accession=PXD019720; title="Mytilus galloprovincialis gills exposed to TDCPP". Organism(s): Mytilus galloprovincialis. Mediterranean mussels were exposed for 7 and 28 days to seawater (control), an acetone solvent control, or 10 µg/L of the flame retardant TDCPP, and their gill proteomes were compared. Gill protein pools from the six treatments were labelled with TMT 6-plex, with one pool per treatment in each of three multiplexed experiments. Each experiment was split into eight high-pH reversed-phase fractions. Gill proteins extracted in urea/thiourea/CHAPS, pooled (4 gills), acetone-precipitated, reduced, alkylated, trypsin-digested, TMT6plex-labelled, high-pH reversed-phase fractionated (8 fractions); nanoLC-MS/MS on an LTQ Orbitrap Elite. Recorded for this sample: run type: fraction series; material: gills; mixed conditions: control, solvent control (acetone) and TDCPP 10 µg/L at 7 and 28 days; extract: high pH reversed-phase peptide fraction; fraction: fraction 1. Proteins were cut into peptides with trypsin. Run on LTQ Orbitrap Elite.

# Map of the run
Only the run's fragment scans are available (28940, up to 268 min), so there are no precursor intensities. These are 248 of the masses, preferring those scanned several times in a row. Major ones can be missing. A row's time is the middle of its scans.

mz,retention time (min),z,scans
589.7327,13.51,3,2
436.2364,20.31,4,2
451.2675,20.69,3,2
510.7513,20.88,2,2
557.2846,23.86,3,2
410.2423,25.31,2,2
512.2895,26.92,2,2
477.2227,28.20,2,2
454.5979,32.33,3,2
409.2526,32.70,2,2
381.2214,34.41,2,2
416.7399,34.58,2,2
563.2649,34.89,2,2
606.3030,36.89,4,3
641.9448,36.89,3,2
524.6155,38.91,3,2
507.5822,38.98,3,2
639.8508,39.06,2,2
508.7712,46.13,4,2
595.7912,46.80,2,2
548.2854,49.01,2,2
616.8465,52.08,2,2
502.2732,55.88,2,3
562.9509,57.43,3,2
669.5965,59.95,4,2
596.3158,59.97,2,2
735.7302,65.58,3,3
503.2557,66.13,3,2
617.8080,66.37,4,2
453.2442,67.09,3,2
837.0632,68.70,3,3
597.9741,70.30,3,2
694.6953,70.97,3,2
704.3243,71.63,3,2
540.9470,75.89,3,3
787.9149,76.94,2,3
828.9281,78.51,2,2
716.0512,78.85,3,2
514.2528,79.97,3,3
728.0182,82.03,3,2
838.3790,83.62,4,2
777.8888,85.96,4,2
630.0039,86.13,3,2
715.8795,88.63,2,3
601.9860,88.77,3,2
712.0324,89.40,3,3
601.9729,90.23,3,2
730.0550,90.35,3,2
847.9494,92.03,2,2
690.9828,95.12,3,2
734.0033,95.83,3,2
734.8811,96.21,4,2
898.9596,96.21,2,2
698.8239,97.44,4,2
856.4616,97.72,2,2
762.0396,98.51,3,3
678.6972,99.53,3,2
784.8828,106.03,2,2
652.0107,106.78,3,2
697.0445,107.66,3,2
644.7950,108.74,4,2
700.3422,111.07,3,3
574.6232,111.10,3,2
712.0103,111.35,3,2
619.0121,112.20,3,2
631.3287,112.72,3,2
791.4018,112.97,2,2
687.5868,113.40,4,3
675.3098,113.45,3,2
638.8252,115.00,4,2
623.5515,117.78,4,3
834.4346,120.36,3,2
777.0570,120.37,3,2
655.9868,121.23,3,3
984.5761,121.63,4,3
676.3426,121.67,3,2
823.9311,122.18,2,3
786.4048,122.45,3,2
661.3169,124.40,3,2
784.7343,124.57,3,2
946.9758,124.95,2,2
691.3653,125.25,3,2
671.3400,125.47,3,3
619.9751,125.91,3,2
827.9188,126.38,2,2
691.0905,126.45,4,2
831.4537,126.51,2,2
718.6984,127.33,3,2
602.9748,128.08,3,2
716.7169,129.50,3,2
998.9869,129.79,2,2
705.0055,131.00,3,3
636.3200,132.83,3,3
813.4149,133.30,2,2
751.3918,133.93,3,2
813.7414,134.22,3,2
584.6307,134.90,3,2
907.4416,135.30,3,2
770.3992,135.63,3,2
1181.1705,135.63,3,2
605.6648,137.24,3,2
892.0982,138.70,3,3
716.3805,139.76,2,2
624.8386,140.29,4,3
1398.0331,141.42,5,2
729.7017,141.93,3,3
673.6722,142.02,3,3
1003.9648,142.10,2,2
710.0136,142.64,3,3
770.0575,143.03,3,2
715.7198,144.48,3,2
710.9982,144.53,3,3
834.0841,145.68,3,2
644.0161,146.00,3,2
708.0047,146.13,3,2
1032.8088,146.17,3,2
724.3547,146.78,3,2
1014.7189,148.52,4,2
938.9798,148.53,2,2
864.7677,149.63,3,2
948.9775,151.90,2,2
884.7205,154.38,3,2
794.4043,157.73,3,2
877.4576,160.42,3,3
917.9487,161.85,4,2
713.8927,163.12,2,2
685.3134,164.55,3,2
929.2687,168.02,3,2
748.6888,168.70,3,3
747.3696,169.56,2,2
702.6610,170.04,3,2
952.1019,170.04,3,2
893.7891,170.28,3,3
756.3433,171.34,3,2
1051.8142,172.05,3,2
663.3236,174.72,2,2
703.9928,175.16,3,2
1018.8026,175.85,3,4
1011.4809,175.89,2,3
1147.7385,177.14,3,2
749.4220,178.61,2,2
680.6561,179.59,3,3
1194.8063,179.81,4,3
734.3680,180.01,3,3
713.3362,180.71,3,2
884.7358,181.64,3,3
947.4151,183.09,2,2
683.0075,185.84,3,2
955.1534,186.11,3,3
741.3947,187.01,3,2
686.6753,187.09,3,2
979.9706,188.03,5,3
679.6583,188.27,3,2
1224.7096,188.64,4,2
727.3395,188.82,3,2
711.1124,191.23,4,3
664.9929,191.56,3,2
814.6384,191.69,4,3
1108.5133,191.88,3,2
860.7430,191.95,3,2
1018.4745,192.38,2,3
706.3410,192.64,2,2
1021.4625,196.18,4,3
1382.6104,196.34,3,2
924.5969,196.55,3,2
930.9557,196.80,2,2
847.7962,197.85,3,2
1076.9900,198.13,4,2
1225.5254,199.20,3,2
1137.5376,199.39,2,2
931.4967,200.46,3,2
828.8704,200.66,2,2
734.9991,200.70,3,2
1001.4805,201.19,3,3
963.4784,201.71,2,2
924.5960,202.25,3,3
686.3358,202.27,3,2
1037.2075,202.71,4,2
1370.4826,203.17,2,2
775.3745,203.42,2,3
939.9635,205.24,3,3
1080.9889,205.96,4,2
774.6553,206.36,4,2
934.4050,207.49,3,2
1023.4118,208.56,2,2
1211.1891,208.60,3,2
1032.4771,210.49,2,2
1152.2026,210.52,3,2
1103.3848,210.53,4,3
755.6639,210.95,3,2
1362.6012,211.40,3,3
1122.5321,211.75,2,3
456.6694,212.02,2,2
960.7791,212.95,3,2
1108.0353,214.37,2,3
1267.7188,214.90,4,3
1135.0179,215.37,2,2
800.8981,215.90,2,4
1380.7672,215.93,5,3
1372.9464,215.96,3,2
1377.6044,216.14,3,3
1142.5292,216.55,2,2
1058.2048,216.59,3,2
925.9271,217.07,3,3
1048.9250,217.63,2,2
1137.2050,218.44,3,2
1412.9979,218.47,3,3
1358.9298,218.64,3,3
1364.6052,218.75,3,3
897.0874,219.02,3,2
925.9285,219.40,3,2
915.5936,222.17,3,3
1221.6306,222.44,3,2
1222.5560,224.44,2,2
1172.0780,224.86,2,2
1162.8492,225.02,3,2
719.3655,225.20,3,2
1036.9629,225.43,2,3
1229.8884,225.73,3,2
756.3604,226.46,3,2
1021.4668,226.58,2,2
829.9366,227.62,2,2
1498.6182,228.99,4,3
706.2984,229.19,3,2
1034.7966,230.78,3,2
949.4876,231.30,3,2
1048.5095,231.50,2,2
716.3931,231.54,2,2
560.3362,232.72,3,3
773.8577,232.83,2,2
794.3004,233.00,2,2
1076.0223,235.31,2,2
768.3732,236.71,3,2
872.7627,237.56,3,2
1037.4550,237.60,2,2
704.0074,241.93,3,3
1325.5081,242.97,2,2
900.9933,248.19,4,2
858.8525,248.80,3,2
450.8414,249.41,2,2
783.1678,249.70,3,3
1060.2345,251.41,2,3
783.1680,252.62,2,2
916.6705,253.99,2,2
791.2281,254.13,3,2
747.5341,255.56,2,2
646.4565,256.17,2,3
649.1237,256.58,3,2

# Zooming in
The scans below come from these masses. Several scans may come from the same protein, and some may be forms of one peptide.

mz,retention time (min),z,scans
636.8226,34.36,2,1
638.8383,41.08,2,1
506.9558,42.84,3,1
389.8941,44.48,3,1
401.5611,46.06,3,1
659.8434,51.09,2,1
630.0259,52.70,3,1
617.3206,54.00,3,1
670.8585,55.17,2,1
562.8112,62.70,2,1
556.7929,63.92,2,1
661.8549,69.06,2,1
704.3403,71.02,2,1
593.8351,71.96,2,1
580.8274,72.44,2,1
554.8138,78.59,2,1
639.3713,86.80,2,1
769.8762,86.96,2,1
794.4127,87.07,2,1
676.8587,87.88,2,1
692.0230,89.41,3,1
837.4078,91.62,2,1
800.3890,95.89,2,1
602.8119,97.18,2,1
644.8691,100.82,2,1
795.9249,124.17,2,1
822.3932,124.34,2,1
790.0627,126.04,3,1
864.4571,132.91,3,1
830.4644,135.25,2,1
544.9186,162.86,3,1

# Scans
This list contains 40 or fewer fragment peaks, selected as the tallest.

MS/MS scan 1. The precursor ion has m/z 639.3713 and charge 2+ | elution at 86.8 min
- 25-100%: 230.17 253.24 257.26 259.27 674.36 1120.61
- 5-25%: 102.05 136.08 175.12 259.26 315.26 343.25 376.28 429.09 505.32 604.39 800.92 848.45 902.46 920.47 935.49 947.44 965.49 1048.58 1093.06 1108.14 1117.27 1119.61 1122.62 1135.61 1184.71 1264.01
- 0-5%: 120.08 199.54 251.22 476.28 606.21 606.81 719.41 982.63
Best hit: [TMT6plex]-LSEDVEK[TMT6plex] [0.99]
Fragment ions:
ion	m/z
immonium E	102.05
whole tag	230.17
a1	315.26
b1	343.25
y1	376.28
y2	505.32
y3	604.39
b4	674.36
y4	719.41
y5	848.45
b6	902.46
y6	935.49

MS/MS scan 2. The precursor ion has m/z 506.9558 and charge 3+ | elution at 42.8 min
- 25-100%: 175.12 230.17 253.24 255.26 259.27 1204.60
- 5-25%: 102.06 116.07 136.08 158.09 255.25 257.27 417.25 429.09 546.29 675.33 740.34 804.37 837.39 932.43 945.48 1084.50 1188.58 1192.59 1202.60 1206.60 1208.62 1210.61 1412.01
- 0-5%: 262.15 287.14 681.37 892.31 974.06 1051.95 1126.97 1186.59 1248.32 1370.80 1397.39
Best hit: [TMT6plex]-K[TMT6plex]QEEEIER [0.98]
Fragment ions:
ion	m/z
immonium E	102.06
y1-NH3	158.09
y1	175.12
whole tag	230.17
y2-NH3	287.14
y3	417.25
y4	546.29
y5	675.33
y6	804.37
y7	932.43

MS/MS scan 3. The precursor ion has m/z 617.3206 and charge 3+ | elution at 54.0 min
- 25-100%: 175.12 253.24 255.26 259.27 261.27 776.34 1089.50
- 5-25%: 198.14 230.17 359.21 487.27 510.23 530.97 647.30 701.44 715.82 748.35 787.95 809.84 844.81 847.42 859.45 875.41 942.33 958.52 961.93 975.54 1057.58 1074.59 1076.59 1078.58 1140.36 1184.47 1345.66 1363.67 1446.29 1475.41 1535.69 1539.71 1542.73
Best hit: [TMT6plex]-EQC[Carbamidomethyl]EVVDNK[TMT6plex]DR [0.99]
Fragment ions:
ion	m/z
y1	175.12
whole tag	230.17
b1	359.21
b2	487.27
b3	647.30
a4	748.35
b4	776.34
a5	847.42
y5-NH3	859.45
b5	875.41
y6-NH3	958.52
y6	975.54
y7-NH3	1057.58
b7	1089.50
y9-H2O	1345.66
y9	1363.67

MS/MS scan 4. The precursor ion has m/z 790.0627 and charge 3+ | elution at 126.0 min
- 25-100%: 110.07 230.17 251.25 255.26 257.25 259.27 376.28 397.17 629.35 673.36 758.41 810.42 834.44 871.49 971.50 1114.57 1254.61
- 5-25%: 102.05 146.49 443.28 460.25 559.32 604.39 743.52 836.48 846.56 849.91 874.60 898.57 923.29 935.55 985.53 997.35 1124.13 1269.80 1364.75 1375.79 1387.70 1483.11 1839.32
Best hit: [TMT6plex]-VNWELNEVDETHNVGVER [0.99]
Fragment ions:
ion	m/z
immonium E	102.05
immonium H	110.07
whole tag	230.17
b2	443.28
y4	460.25
y5	559.32
b3	629.35
y6	673.36
b4	758.41
y7	810.42
b5	871.49
b6	985.53
b7	1114.57
y11	1254.61

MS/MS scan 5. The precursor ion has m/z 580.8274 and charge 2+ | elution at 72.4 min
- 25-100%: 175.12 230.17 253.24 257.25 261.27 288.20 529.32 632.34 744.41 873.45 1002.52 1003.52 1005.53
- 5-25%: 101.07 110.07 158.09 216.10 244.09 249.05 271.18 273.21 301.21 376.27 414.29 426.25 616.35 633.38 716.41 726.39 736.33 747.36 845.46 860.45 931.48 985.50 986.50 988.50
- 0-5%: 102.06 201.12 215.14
Best hit: [TMT6plex]-ALDSQELR [0.99]
Fragment ions:
ion	m/z
immonium Q	101.07
immonium E	102.06
y1-NH3	158.09
y1	175.12
whole tag	230.17
y2-NH3	271.18
a1	273.21
y2	288.20
b1	301.21
b2	414.29
b3	529.32
b4	616.35
y5	632.34
a5	716.41
b5-H2O	726.39
b5	744.41
y6	747.36
a6	845.46
y7	860.45
b6	873.45

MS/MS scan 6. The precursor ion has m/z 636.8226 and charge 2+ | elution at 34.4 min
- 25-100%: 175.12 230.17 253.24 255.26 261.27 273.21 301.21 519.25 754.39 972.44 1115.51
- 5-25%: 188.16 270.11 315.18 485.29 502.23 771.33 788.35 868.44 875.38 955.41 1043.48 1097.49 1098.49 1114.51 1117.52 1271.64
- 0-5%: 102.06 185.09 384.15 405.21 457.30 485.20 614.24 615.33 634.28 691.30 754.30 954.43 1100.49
Best hit: [TMT6plex]-APSPGDNTER [0.99]
Fragment ions:
ion	m/z
immonium E	102.06
y1	175.12
internal-PS	185.09
whole tag	230.17
internal-PGD	270.11
a1	273.21
b1	301.21
internal-PGDN	384.15
y3	405.21
a3	457.30
internal-PGDNT	485.20
b3	485.29
y4-NH3	502.23
y4	519.25
internal-PGDNTE	614.24
y5	634.28
y6	691.30
b6	754.39
y7-NH3	771.33
y7	788.35
b7	868.44
y8	875.38
y9-H2O	954.43
y9-NH3	955.41
y9	972.44

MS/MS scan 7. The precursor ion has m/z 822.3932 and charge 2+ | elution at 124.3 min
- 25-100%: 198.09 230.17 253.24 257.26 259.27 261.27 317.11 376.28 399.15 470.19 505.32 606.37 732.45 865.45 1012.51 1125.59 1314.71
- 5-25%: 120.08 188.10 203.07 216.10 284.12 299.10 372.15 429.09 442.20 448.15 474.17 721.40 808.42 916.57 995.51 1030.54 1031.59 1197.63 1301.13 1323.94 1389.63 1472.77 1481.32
Best hit: DSNMALFGSDTEK[TMT6plex] [0.99]
Fragment ions:
ion	m/z
immonium F	120.08
b2	203.07
whole tag	230.17
b3-H2O	299.10
b3	317.11
y1	376.28
b4	448.15
y2	505.32
y3	606.37
y4	721.40
y5	808.42
y6	865.45
y7	1012.51
y8	1125.59

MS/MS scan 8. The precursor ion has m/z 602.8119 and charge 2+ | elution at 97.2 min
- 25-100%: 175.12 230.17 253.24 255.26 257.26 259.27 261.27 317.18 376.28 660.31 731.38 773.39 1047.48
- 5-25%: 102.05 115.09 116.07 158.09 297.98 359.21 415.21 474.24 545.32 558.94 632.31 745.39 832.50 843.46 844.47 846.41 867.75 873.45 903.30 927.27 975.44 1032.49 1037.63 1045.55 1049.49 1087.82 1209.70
Best hit: [TMT6plex]-EDGELWAR [0.98]
Fragment ions:
ion	m/z
immonium E	102.05
y1-NH3	158.09
y1	175.12
whole tag	230.17
b1	359.21
y3-NH3	415.21
b2	474.24
y4	545.32
a4	632.31
b4	660.31
y6	731.38
a5	745.39
b5	773.39
y7	846.41

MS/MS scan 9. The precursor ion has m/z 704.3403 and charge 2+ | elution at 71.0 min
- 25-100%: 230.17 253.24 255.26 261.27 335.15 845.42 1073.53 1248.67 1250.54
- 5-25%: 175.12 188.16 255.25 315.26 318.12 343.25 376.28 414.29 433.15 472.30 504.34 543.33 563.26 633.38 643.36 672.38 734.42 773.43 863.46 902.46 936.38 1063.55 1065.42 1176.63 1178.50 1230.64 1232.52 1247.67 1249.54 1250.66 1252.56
Best hit: [TMT6plex]-LEGNSDIDC[Carbamidomethyl]R [0.99]
Fragment ions:
ion	m/z
y1	175.12
whole tag	230.17
a1	315.26
y2-NH3	318.12
y2	335.15
b1	343.25
y3-NH3	433.15
b2	472.30
y4	563.26
b4	643.36
b6	845.42
y8	936.38
y9	1065.42
b8	1073.53
Looks chimeric with: [TMT6plex]-IAEETEQK[TMT6plex] (2+), giving y1 376.28, b2 414.29, y2 504.34, b3 543.33, y3 633.38, b4 672.38, y4 734.42, b5 773.43, y5 863.46, b6 902.46, y7 1063.55

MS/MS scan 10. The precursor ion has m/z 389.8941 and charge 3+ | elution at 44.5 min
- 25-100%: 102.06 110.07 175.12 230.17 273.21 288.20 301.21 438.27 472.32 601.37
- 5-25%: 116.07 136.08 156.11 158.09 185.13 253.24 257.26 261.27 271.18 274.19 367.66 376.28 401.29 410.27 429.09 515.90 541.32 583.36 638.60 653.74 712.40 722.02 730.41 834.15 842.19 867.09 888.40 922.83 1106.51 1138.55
Best hit: [TMT6plex]-AHEEAILR [0.99]
Fragment ions:
ion	m/z
immonium E	102.06
immonium H	110.07
y1-NH3	158.09
y1	175.12
internal-AI	185.13
whole tag	230.17
y2-NH3	271.18
a1	273.21
y2	288.20
b1	301.21
y3	401.29
a2	410.27
b2	438.27
y4	472.32
y5-H2O	583.36
y5	601.37
y6-H2O	712.40
y6	730.41

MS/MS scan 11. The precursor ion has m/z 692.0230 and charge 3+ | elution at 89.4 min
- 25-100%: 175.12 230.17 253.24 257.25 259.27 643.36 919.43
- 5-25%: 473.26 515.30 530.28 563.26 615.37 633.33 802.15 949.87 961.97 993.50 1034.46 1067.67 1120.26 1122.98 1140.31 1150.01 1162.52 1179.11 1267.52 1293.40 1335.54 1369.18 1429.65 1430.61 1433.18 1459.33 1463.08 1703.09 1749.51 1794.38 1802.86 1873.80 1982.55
Best hit: [TMT6plex]-QDGLLRQDQVEVC[Carbamidomethyl]ER [0.99]
Fragment ions:
ion	m/z
y1	175.12
whole tag	230.17
b2	473.26
b3	530.28
y4	563.26
a4	615.37
b4	643.36
y7	919.43
y8	1034.46
y9	1162.52

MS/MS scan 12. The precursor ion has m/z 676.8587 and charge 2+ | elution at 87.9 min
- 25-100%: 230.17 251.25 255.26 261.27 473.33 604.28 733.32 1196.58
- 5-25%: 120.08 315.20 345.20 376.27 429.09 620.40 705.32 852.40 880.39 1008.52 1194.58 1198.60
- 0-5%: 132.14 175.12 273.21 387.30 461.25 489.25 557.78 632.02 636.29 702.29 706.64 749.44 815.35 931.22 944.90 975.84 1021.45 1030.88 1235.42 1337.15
Best hit: [TMT6plex]-DGSDEFPK[TMT6plex] [0.99]
Fragment ions:
ion	m/z
immonium F	120.08
whole tag	230.17
b1	345.20
y1	376.27
a3	461.25
y2	473.33
b3	489.25
b4	604.28
y3	620.40
a5	705.32
b5	733.32
y4	749.44
a6	852.40
b6	880.39
y7	1008.52

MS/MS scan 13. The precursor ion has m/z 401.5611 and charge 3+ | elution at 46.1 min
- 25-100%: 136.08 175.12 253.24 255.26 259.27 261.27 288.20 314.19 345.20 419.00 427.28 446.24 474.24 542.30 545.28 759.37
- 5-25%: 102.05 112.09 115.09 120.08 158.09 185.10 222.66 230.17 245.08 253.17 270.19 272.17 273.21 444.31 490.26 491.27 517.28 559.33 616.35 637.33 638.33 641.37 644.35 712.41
Best hit: [TMT6plex]-DEAVDIRR [0.99]
Fragment ions:
ion	m/z
immonium E	102.05
immonium R-NH3	112.09
y1-NH3	158.09
y1	175.12
y3++	222.66
whole tag	230.17
internal-IR	270.19
y2-NH3	314.19
b1	345.20
y3-NH3	427.28
y3	444.31
a2	446.24
b2	474.24
a3	517.28
y4-NH3	542.30
b3	545.28
y4	559.33
a4	616.35
y5-NH3	641.37
b4	644.35
y6-NH3	712.41
b5	759.37

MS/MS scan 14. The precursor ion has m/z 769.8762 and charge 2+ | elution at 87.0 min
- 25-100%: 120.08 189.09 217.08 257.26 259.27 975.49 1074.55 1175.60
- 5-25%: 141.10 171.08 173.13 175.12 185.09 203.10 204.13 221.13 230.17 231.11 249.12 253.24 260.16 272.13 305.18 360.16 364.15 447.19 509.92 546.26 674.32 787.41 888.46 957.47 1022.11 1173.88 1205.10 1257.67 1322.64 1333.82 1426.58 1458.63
Best hit: SEFTVSTLQEQNR [0.99]
Fragment ions:
ion	m/z
immonium F	120.08
y1	175.12
a2	189.09
b2	217.08
internal-FT-CO	221.13
internal-FT-H2O	231.11
internal-FT	249.12
y2-NH3	272.13
b3	364.15
b4-H2O	447.19
y4	546.26
y5	674.32
y6	787.41
y7	888.46
y8-H2O	957.47
y8	975.49
y9	1074.55
y10	1175.60

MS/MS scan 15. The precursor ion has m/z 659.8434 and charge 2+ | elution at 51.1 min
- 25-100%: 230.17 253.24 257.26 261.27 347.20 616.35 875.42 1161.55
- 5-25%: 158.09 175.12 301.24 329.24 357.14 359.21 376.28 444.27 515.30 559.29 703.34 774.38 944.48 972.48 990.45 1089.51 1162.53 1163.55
Best hit: [TMT6plex]-VN[Deamidated]ATPGSDATR [0.99]
Fragment ions:
ion	m/z
y1-NH3	158.09
y1	175.12
whole tag	230.17
a1	301.24
b1	329.24
y3	347.20
internal-PGSD	357.14
b2	444.27
b3	515.30
b4	616.35
y7	703.34
y9	875.42
a8	944.48
b8	972.48
y10	990.45

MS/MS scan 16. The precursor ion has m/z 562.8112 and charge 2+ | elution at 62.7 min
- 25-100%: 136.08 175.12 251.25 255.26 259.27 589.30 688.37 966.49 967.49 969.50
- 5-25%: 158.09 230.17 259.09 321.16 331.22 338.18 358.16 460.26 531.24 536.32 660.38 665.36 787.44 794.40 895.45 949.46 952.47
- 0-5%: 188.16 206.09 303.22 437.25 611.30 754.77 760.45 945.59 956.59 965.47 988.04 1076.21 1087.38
Best hit: [TMT6plex]-TEEVVYR [0.99]
Fragment ions:
ion	m/z
immonium Y	136.08
y1-NH3	158.09
y1	175.12
whole tag	230.17
internal-EE	259.09
a1	303.22
y2-NH3	321.16
b1	331.22
y2	338.18
internal-EEV	358.16
y3	437.25
b2	460.26
y4	536.32
b3	589.30
a4	660.38
y5	665.36
b4	688.37
b5	787.44
y6	794.40

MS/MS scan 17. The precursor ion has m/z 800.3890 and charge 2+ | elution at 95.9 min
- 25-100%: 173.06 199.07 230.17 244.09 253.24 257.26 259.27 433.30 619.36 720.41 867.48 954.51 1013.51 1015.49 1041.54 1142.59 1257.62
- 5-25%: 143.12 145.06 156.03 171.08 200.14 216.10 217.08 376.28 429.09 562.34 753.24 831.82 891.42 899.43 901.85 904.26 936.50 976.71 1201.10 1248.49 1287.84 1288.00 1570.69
Best hit: DGAVDTSSFTGEGK[TMT6plex] [0.99]
Fragment ions:
ion	m/z
a2	145.06
b2	173.06
internal-DT-H2O	199.07
a3	216.10
internal-DT	217.08
whole tag	230.17
b3	244.09
y1	376.28
y2	433.30
y3	562.34
y4	619.36
y5	720.41
y6	867.48
y7-H2O	936.50
y7	954.51
y8	1041.54
y9	1142.59
y10	1257.62

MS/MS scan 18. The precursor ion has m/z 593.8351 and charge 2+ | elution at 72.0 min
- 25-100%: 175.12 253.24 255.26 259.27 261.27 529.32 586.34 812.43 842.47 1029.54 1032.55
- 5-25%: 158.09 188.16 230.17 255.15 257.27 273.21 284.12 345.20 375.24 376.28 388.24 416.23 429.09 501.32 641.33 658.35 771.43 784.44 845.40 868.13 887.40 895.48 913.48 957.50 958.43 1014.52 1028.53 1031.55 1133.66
Best hit: [TMT6plex]-DAIGPETVR [0.99]
Fragment ions:
ion	m/z
y1-NH3	158.09
y1	175.12
whole tag	230.17
internal-GPE	284.12
b1	345.20
y3	375.24
a2	388.24
b2	416.23
a3	501.32
b3	529.32
b4	586.34
y6-NH3	641.33
y6	658.35
y7	771.43
a6	784.44
b6	812.43
y8	842.47
b7-H2O	895.48
b7	913.48

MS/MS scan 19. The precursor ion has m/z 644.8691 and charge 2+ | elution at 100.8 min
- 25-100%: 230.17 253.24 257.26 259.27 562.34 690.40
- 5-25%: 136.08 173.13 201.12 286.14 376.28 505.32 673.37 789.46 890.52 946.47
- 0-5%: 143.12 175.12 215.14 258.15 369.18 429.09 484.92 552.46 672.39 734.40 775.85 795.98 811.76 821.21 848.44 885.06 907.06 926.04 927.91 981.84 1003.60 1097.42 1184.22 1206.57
Best hit: DGILTVQGEK[TMT6plex] [0.99]
Fragment ions:
ion	m/z
whole tag	230.17
a3	258.15
b3	286.14
y1	376.28
y2	505.32
y3	562.34
y4-H2O	672.39
y4-NH3	673.37
y4	690.40
y5	789.46
y6	890.52
y7	1003.60

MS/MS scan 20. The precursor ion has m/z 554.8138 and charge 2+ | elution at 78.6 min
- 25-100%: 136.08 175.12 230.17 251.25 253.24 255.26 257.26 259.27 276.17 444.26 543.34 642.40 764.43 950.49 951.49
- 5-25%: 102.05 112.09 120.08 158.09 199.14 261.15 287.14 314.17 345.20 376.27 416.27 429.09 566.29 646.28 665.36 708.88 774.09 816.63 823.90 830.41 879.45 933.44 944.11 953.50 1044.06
Best hit: [TMT6plex]-DVVVYER [0.98]
Fragment ions:
ion	m/z
immonium E	102.05
immonium R-NH3	112.09
immonium Y	136.08
y1-NH3	158.09
y1	175.12
whole tag	230.17
y2-NH3	287.14
b1	345.20
a2	416.27
b2	444.26
b3	543.34
y4	566.29
b4	642.40
y5	665.36
y6	764.43

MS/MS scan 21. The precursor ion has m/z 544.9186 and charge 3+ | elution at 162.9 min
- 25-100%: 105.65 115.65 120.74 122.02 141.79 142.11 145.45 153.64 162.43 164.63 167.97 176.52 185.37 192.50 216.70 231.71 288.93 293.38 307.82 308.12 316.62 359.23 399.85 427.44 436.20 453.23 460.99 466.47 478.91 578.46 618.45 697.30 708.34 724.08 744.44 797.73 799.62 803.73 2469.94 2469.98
Best hit: [TMT6plex]-FTDDEVDEMFR [0.90]
Fragment ions:
ion	m/z
y3-NH3	436.20
y3	453.23
y5	697.30
b4	708.34

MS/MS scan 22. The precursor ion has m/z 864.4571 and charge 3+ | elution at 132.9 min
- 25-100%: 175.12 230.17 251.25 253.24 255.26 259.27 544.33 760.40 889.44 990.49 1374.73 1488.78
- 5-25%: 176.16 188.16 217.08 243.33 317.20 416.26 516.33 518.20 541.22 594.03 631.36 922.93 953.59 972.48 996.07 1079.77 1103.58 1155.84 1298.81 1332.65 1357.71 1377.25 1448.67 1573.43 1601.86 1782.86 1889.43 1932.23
Best hit: [TMT6plex]-SQVSEETLNDDIEK[TMT6plex]EIQR [0.99]
Fragment ions:
ion	m/z
y1	175.12
whole tag	230.17
b1	317.20
y3	416.26
a3	516.33
b3	544.33
b4	631.36
b5	760.40
b6	889.44
b7-H2O	972.48
b7	990.49
b8	1103.58
b10	1332.65
y9-NH3	1357.71
y9	1374.73
y10	1488.78
y11	1601.86

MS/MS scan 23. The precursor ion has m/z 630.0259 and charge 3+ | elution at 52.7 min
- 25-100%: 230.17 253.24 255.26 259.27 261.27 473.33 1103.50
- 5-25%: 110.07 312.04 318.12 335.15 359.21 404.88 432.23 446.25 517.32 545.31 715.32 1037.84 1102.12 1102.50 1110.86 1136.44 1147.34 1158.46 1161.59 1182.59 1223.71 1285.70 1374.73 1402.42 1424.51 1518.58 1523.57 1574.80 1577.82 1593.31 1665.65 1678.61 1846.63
Best hit: not identified

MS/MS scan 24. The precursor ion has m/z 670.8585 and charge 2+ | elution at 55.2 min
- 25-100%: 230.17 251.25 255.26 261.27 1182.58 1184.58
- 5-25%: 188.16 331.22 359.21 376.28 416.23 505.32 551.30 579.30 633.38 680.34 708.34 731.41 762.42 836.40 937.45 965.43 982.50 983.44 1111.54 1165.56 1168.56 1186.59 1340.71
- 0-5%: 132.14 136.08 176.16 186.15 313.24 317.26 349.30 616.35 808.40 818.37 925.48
Best hit: [TMT6plex]-EGYEQEK[TMT6plex] [0.99]
Fragment ions:
ion	m/z
immonium Y	136.08
whole tag	230.17
a1	331.22
b1	359.21
y1	376.28
b2	416.23
y2	505.32
a3	551.30
b3	579.30
y3-NH3	616.35
y3	633.38
a4	680.34
b4	708.34
y4	762.42
a5	808.40
b5	836.40
y5	925.48
a6	937.45
b6	965.43
y6	982.50
precursor	1340.71

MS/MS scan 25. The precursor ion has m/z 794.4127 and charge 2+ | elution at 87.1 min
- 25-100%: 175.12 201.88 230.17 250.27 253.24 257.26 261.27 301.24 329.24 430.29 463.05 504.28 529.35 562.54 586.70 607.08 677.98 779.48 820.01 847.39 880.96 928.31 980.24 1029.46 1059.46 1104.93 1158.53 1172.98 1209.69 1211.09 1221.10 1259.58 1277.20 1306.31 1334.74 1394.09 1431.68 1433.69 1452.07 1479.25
Best hit: [TMT6plex]-VTVPDNNDESIR [0.99]
Fragment ions:
ion	m/z
y1	175.12
whole tag	230.17
a1	301.24
b1	329.24
b2	430.29
y4	504.28
b3	529.35
y7	847.39
y9	1059.46
y10	1158.53
y11	1259.58

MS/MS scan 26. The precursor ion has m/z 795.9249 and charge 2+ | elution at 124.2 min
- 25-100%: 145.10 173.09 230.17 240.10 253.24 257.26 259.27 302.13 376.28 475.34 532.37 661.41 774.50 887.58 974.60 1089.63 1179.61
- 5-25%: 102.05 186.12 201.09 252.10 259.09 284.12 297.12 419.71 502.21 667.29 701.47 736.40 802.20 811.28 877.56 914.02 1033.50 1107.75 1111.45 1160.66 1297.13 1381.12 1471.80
Best hit: TAEEADSLLEGVK[TMT6plex] [0.99]
Fragment ions:
ion	m/z
immonium E	102.05
a2	145.10
b2	173.09
internal-AE	201.09
whole tag	230.17
internal-EE	259.09
b3-H2O	284.12
b3	302.13
y1	376.28
y2	475.34
b5	502.21
y3	532.37
y4	661.41
y12-H2O++	736.40
y5	774.50
y6	887.58
y7	974.60
y8	1089.63

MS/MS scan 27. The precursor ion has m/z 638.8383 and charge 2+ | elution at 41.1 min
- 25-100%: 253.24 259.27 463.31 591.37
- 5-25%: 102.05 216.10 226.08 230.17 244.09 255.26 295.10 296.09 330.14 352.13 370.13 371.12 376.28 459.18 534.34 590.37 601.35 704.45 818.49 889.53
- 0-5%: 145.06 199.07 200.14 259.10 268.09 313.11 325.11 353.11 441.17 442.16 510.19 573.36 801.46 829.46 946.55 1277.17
Best hit: ENSGANIGASK[TMT6plex] [0.99]
Fragment ions:
ion	m/z
a1	102.05
internal-SG	145.06
a2	216.10
b2-H2O	226.08
whole tag	230.17
b2	244.09
internal-NSG	259.10
b3-H2O	313.11
internal-NSGA	330.14
b4-H2O	370.13
b4-NH3	371.12
y1	376.28
b5-H2O	441.17
b5-NH3	442.16
b5	459.18
y2	463.31
y3	534.34
y4-H2O	573.36
y4	591.37
y5	704.45
y6-NH3	801.46
y6	818.49
y7	889.53
y8	946.55

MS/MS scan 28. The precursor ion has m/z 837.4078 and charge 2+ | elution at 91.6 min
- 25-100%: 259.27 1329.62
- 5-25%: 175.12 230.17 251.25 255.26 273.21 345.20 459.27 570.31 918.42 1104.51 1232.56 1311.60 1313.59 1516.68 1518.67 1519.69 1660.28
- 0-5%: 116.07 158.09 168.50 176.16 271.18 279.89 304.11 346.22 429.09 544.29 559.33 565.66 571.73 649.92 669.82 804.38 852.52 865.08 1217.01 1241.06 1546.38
Best hit: [TMT6plex]-DPQWNSEEGNLR [0.99]
Fragment ions:
ion	m/z
y1-NH3	158.09
y1	175.12
whole tag	230.17
y2-NH3	271.18
b1	345.20
y4	459.27
b3	570.31
y7	804.38
y8	918.42
y9	1104.51
y10	1232.56
y11-H2O	1311.60
y11	1329.62

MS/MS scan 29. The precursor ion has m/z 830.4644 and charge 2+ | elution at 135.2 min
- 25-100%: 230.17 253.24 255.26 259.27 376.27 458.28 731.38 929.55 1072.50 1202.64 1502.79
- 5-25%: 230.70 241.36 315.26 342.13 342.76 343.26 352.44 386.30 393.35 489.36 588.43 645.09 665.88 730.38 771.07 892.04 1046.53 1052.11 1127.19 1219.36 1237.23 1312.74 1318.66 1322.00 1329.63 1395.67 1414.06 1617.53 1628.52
Best hit: [TMT6plex]-LN[Deamidated]GTDPEDVIK[TMT6plex] [0.99]
Fragment ions:
ion	m/z
whole tag	230.17
a1	315.26
internal-DPE	342.13
b1	343.26
y1	376.27
b2	458.28
y2	489.36
y3	588.43
b5	731.38
y6	929.55
b8	1072.50
y9	1202.64

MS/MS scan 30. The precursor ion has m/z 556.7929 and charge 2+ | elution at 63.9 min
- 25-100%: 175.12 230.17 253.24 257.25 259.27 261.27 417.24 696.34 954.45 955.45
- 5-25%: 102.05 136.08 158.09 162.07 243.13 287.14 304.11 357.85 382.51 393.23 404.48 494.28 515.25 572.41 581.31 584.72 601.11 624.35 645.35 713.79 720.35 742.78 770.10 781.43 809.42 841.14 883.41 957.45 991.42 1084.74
Best hit: [TMT6plex]-YTSDLER [0.98]
Fragment ions:
ion	m/z
immonium E	102.05
immonium Y	136.08
y1-NH3	158.09
y1	175.12
whole tag	230.17
y2-NH3	287.14
internal-TSD	304.11
b1	393.23
y3	417.24
b2	494.28
y4-NH3	515.25
b3	581.31
b4	696.34
y6	720.35
a5	781.43
b5	809.42

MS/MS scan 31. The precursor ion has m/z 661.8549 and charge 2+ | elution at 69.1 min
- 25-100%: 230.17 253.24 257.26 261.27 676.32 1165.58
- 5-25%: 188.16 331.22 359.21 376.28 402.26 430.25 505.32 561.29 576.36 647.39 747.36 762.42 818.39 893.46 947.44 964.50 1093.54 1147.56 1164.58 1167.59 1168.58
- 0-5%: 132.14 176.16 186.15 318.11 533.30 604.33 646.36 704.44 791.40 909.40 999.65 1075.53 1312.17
Best hit: [TMT6plex]-EAMDAAEK[TMT6plex] [0.99]
Fragment ions:
ion	m/z
whole tag	230.17
internal-AMD	318.11
a1	331.22
b1	359.21
y1	376.28
a2	402.26
b2	430.25
y2	505.32
a3	533.30
b3	561.29
y3	576.36
y4	647.39
b4	676.32
b5	747.36
y5	762.42
b6	818.39
y6	893.46
b7	947.44
y7	964.50

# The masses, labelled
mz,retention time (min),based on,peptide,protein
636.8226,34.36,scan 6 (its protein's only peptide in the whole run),[TMT6plex]-APSPGDNTER,Cilia- and flagella-associated protein 299 (A0A8B6FJS1) (rests on one peptide)
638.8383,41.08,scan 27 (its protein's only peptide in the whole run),ENSGANIGASK[TMT6plex],Sperm microtubule inner protein 1 C-terminal domain-containing protein (A0A8B6G6D6) (rests on one peptide)
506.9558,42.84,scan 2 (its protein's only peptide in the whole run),[TMT6plex]-K[TMT6plex]QEEEIER,Uncharacterized protein (A0A8B6HQR8) (rests on one peptide)
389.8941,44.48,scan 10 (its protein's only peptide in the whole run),[TMT6plex]-AHEEAILR,Uncharacterized protein (A0A8B6BYM4) (rests on one peptide)
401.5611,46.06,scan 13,[TMT6plex]-DEAVDIRR,Coiled-coil domain-containing protein 170 (A0A8B6BSQ3)
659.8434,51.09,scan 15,[TMT6plex]-VN[Deamidated]ATPGSDATR,Calponin-homology (CH) domain-containing protein (A0A8B6CDM1)
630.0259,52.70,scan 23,unlabelled,-
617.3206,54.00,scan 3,[TMT6plex]-EQC[Carbamidomethyl]EVVDNK[TMT6plex]DR,Calponin-homology (CH) domain-containing protein (A0A8B6CDM1)
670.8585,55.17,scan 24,[TMT6plex]-EGYEQEK[TMT6plex],Enolase-phosphatase E1 (A0A8B6D901)
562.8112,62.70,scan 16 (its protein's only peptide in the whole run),[TMT6plex]-TEEVVYR,Triosephosphate isomerase (A0A8B6BTY3) (rests on one peptide)
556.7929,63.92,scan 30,[TMT6plex]-YTSDLER,Coiled-coil domain-containing protein 170 (A0A8B6BSQ3)
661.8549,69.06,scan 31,[TMT6plex]-EAMDAAEK[TMT6plex],Calponin-homology (CH) domain-containing protein (A0A8B6CDM1)
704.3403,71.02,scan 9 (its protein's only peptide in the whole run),[TMT6plex]-LEGNSDIDC[Carbamidomethyl]R,Uncharacterized protein (A0A8B6ENM9) (rests on one peptide)
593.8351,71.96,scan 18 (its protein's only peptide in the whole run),[TMT6plex]-DAIGPETVR,Deleted in lung and esophageal cancer protein 1 (A0A8B6CZ47) (rests on one peptide)
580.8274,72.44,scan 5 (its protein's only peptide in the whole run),[TMT6plex]-ALDSQELR,Importin subunit alpha (A0A8B6EZB4) (rests on one peptide)
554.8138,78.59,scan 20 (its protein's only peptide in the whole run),[TMT6plex]-DVVVYER,Adenosine deaminase (A0A8B6FHJ8) (rests on one peptide)
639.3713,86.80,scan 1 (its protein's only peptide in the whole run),[TMT6plex]-LSEDVEK[TMT6plex],Nicotinate phosphoribosyltransferase (A0A8B6D3L1) (rests on one peptide)
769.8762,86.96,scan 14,SEFTVSTLQEQNR,Coiled-coil domain-containing protein 170 (A0A8B6BSQ3)
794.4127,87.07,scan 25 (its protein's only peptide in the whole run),[TMT6plex]-VTVPDNNDESIR,Supervillin (A0A8B6G645) (rests on one peptide)
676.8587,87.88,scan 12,[TMT6plex]-DGSDEFPK[TMT6plex],Uncharacterized protein (A0A8B6ECD0)
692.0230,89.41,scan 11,[TMT6plex]-QDGLLRQDQVEVC[Carbamidomethyl]ER,Echinoderm microtubule-associated protein-like 1/2 (A0A8B6GYV7)
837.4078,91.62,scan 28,[TMT6plex]-DPQWNSEEGNLR,Echinoderm microtubule-associated protein-like 1/2 (A0A8B6GYV7)
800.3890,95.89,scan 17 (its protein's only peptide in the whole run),DGAVDTSSFTGEGK[TMT6plex],protein-disulfide reductase (A0A8B6C4N8) (rests on one peptide)
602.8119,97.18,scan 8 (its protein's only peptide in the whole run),[TMT6plex]-EDGELWAR,Exonuclease 3'-5' domain-containing protein 1 (A0A8B6GUT5) (rests on one peptide)
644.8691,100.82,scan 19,DGILTVQGEK[TMT6plex],Small heat shock protein 24.1 (G3GAE5)
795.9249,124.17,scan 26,TAEEADSLLEGVK[TMT6plex],Enolase-phosphatase E1 (A0A8B6D901)
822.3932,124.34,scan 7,DSNMALFGSDTEK[TMT6plex],Actin-modulator (A0A8B6E885)
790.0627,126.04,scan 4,[TMT6plex]-VNWELNEVDETHNVGVER,Transglutaminase 1 (A0A8B6CJ09)
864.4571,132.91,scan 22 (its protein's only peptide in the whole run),[TMT6plex]-SQVSEETLNDDIEK[TMT6plex]EIQR,Uncharacterized protein (A0A3L5TRB3) (rests on one peptide)
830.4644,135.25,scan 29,[TMT6plex]-LN[Deamidated]GTDPEDVIK[TMT6plex],Myosin regulatory light chain 12 (A0A8B6H870)
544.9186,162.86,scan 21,[TMT6plex]-FTDDEVDEMFR,Myosin regulatory light chain 12 (A0A8B6H870)

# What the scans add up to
- Scans 3, 15 and 31: 3 peptides of Calponin-homology (CH) domain-containing protein (MGAL_10B092334B, A0A8B6CDM1). These scans cover residues 77-84, 178-188 and 1478-1488 of its 2730 residues.
- Scans 11 and 28: 2 peptides of Echinoderm microtubule-associated protein-like 1/2 (MGAL_10B062815, A0A8B6GYV7). These scans cover residues 9-23 and 152-163 of its 535 residues.
- Scans 13, 14 and 30: 3 peptides of Coiled-coil domain-containing protein 170 (MGAL_10B083858, A0A8B6BSQ3). These scans cover residues 225-237, 353-359 and 365-372 of its 861 residues.
- Scans 21 and 29: 2 peptides of Myosin regulatory light chain 12 (MGAL_10B075508, A0A8B6H870). These scans cover residues 94-104 and 134-144 of its 169 residues.
- Scans 24 and 26: 2 peptides of Enolase-phosphatase E1 (MGAL_10B007810, A0A8B6D901). These scans cover residues 7-19 and 126-132 of its 311 residues.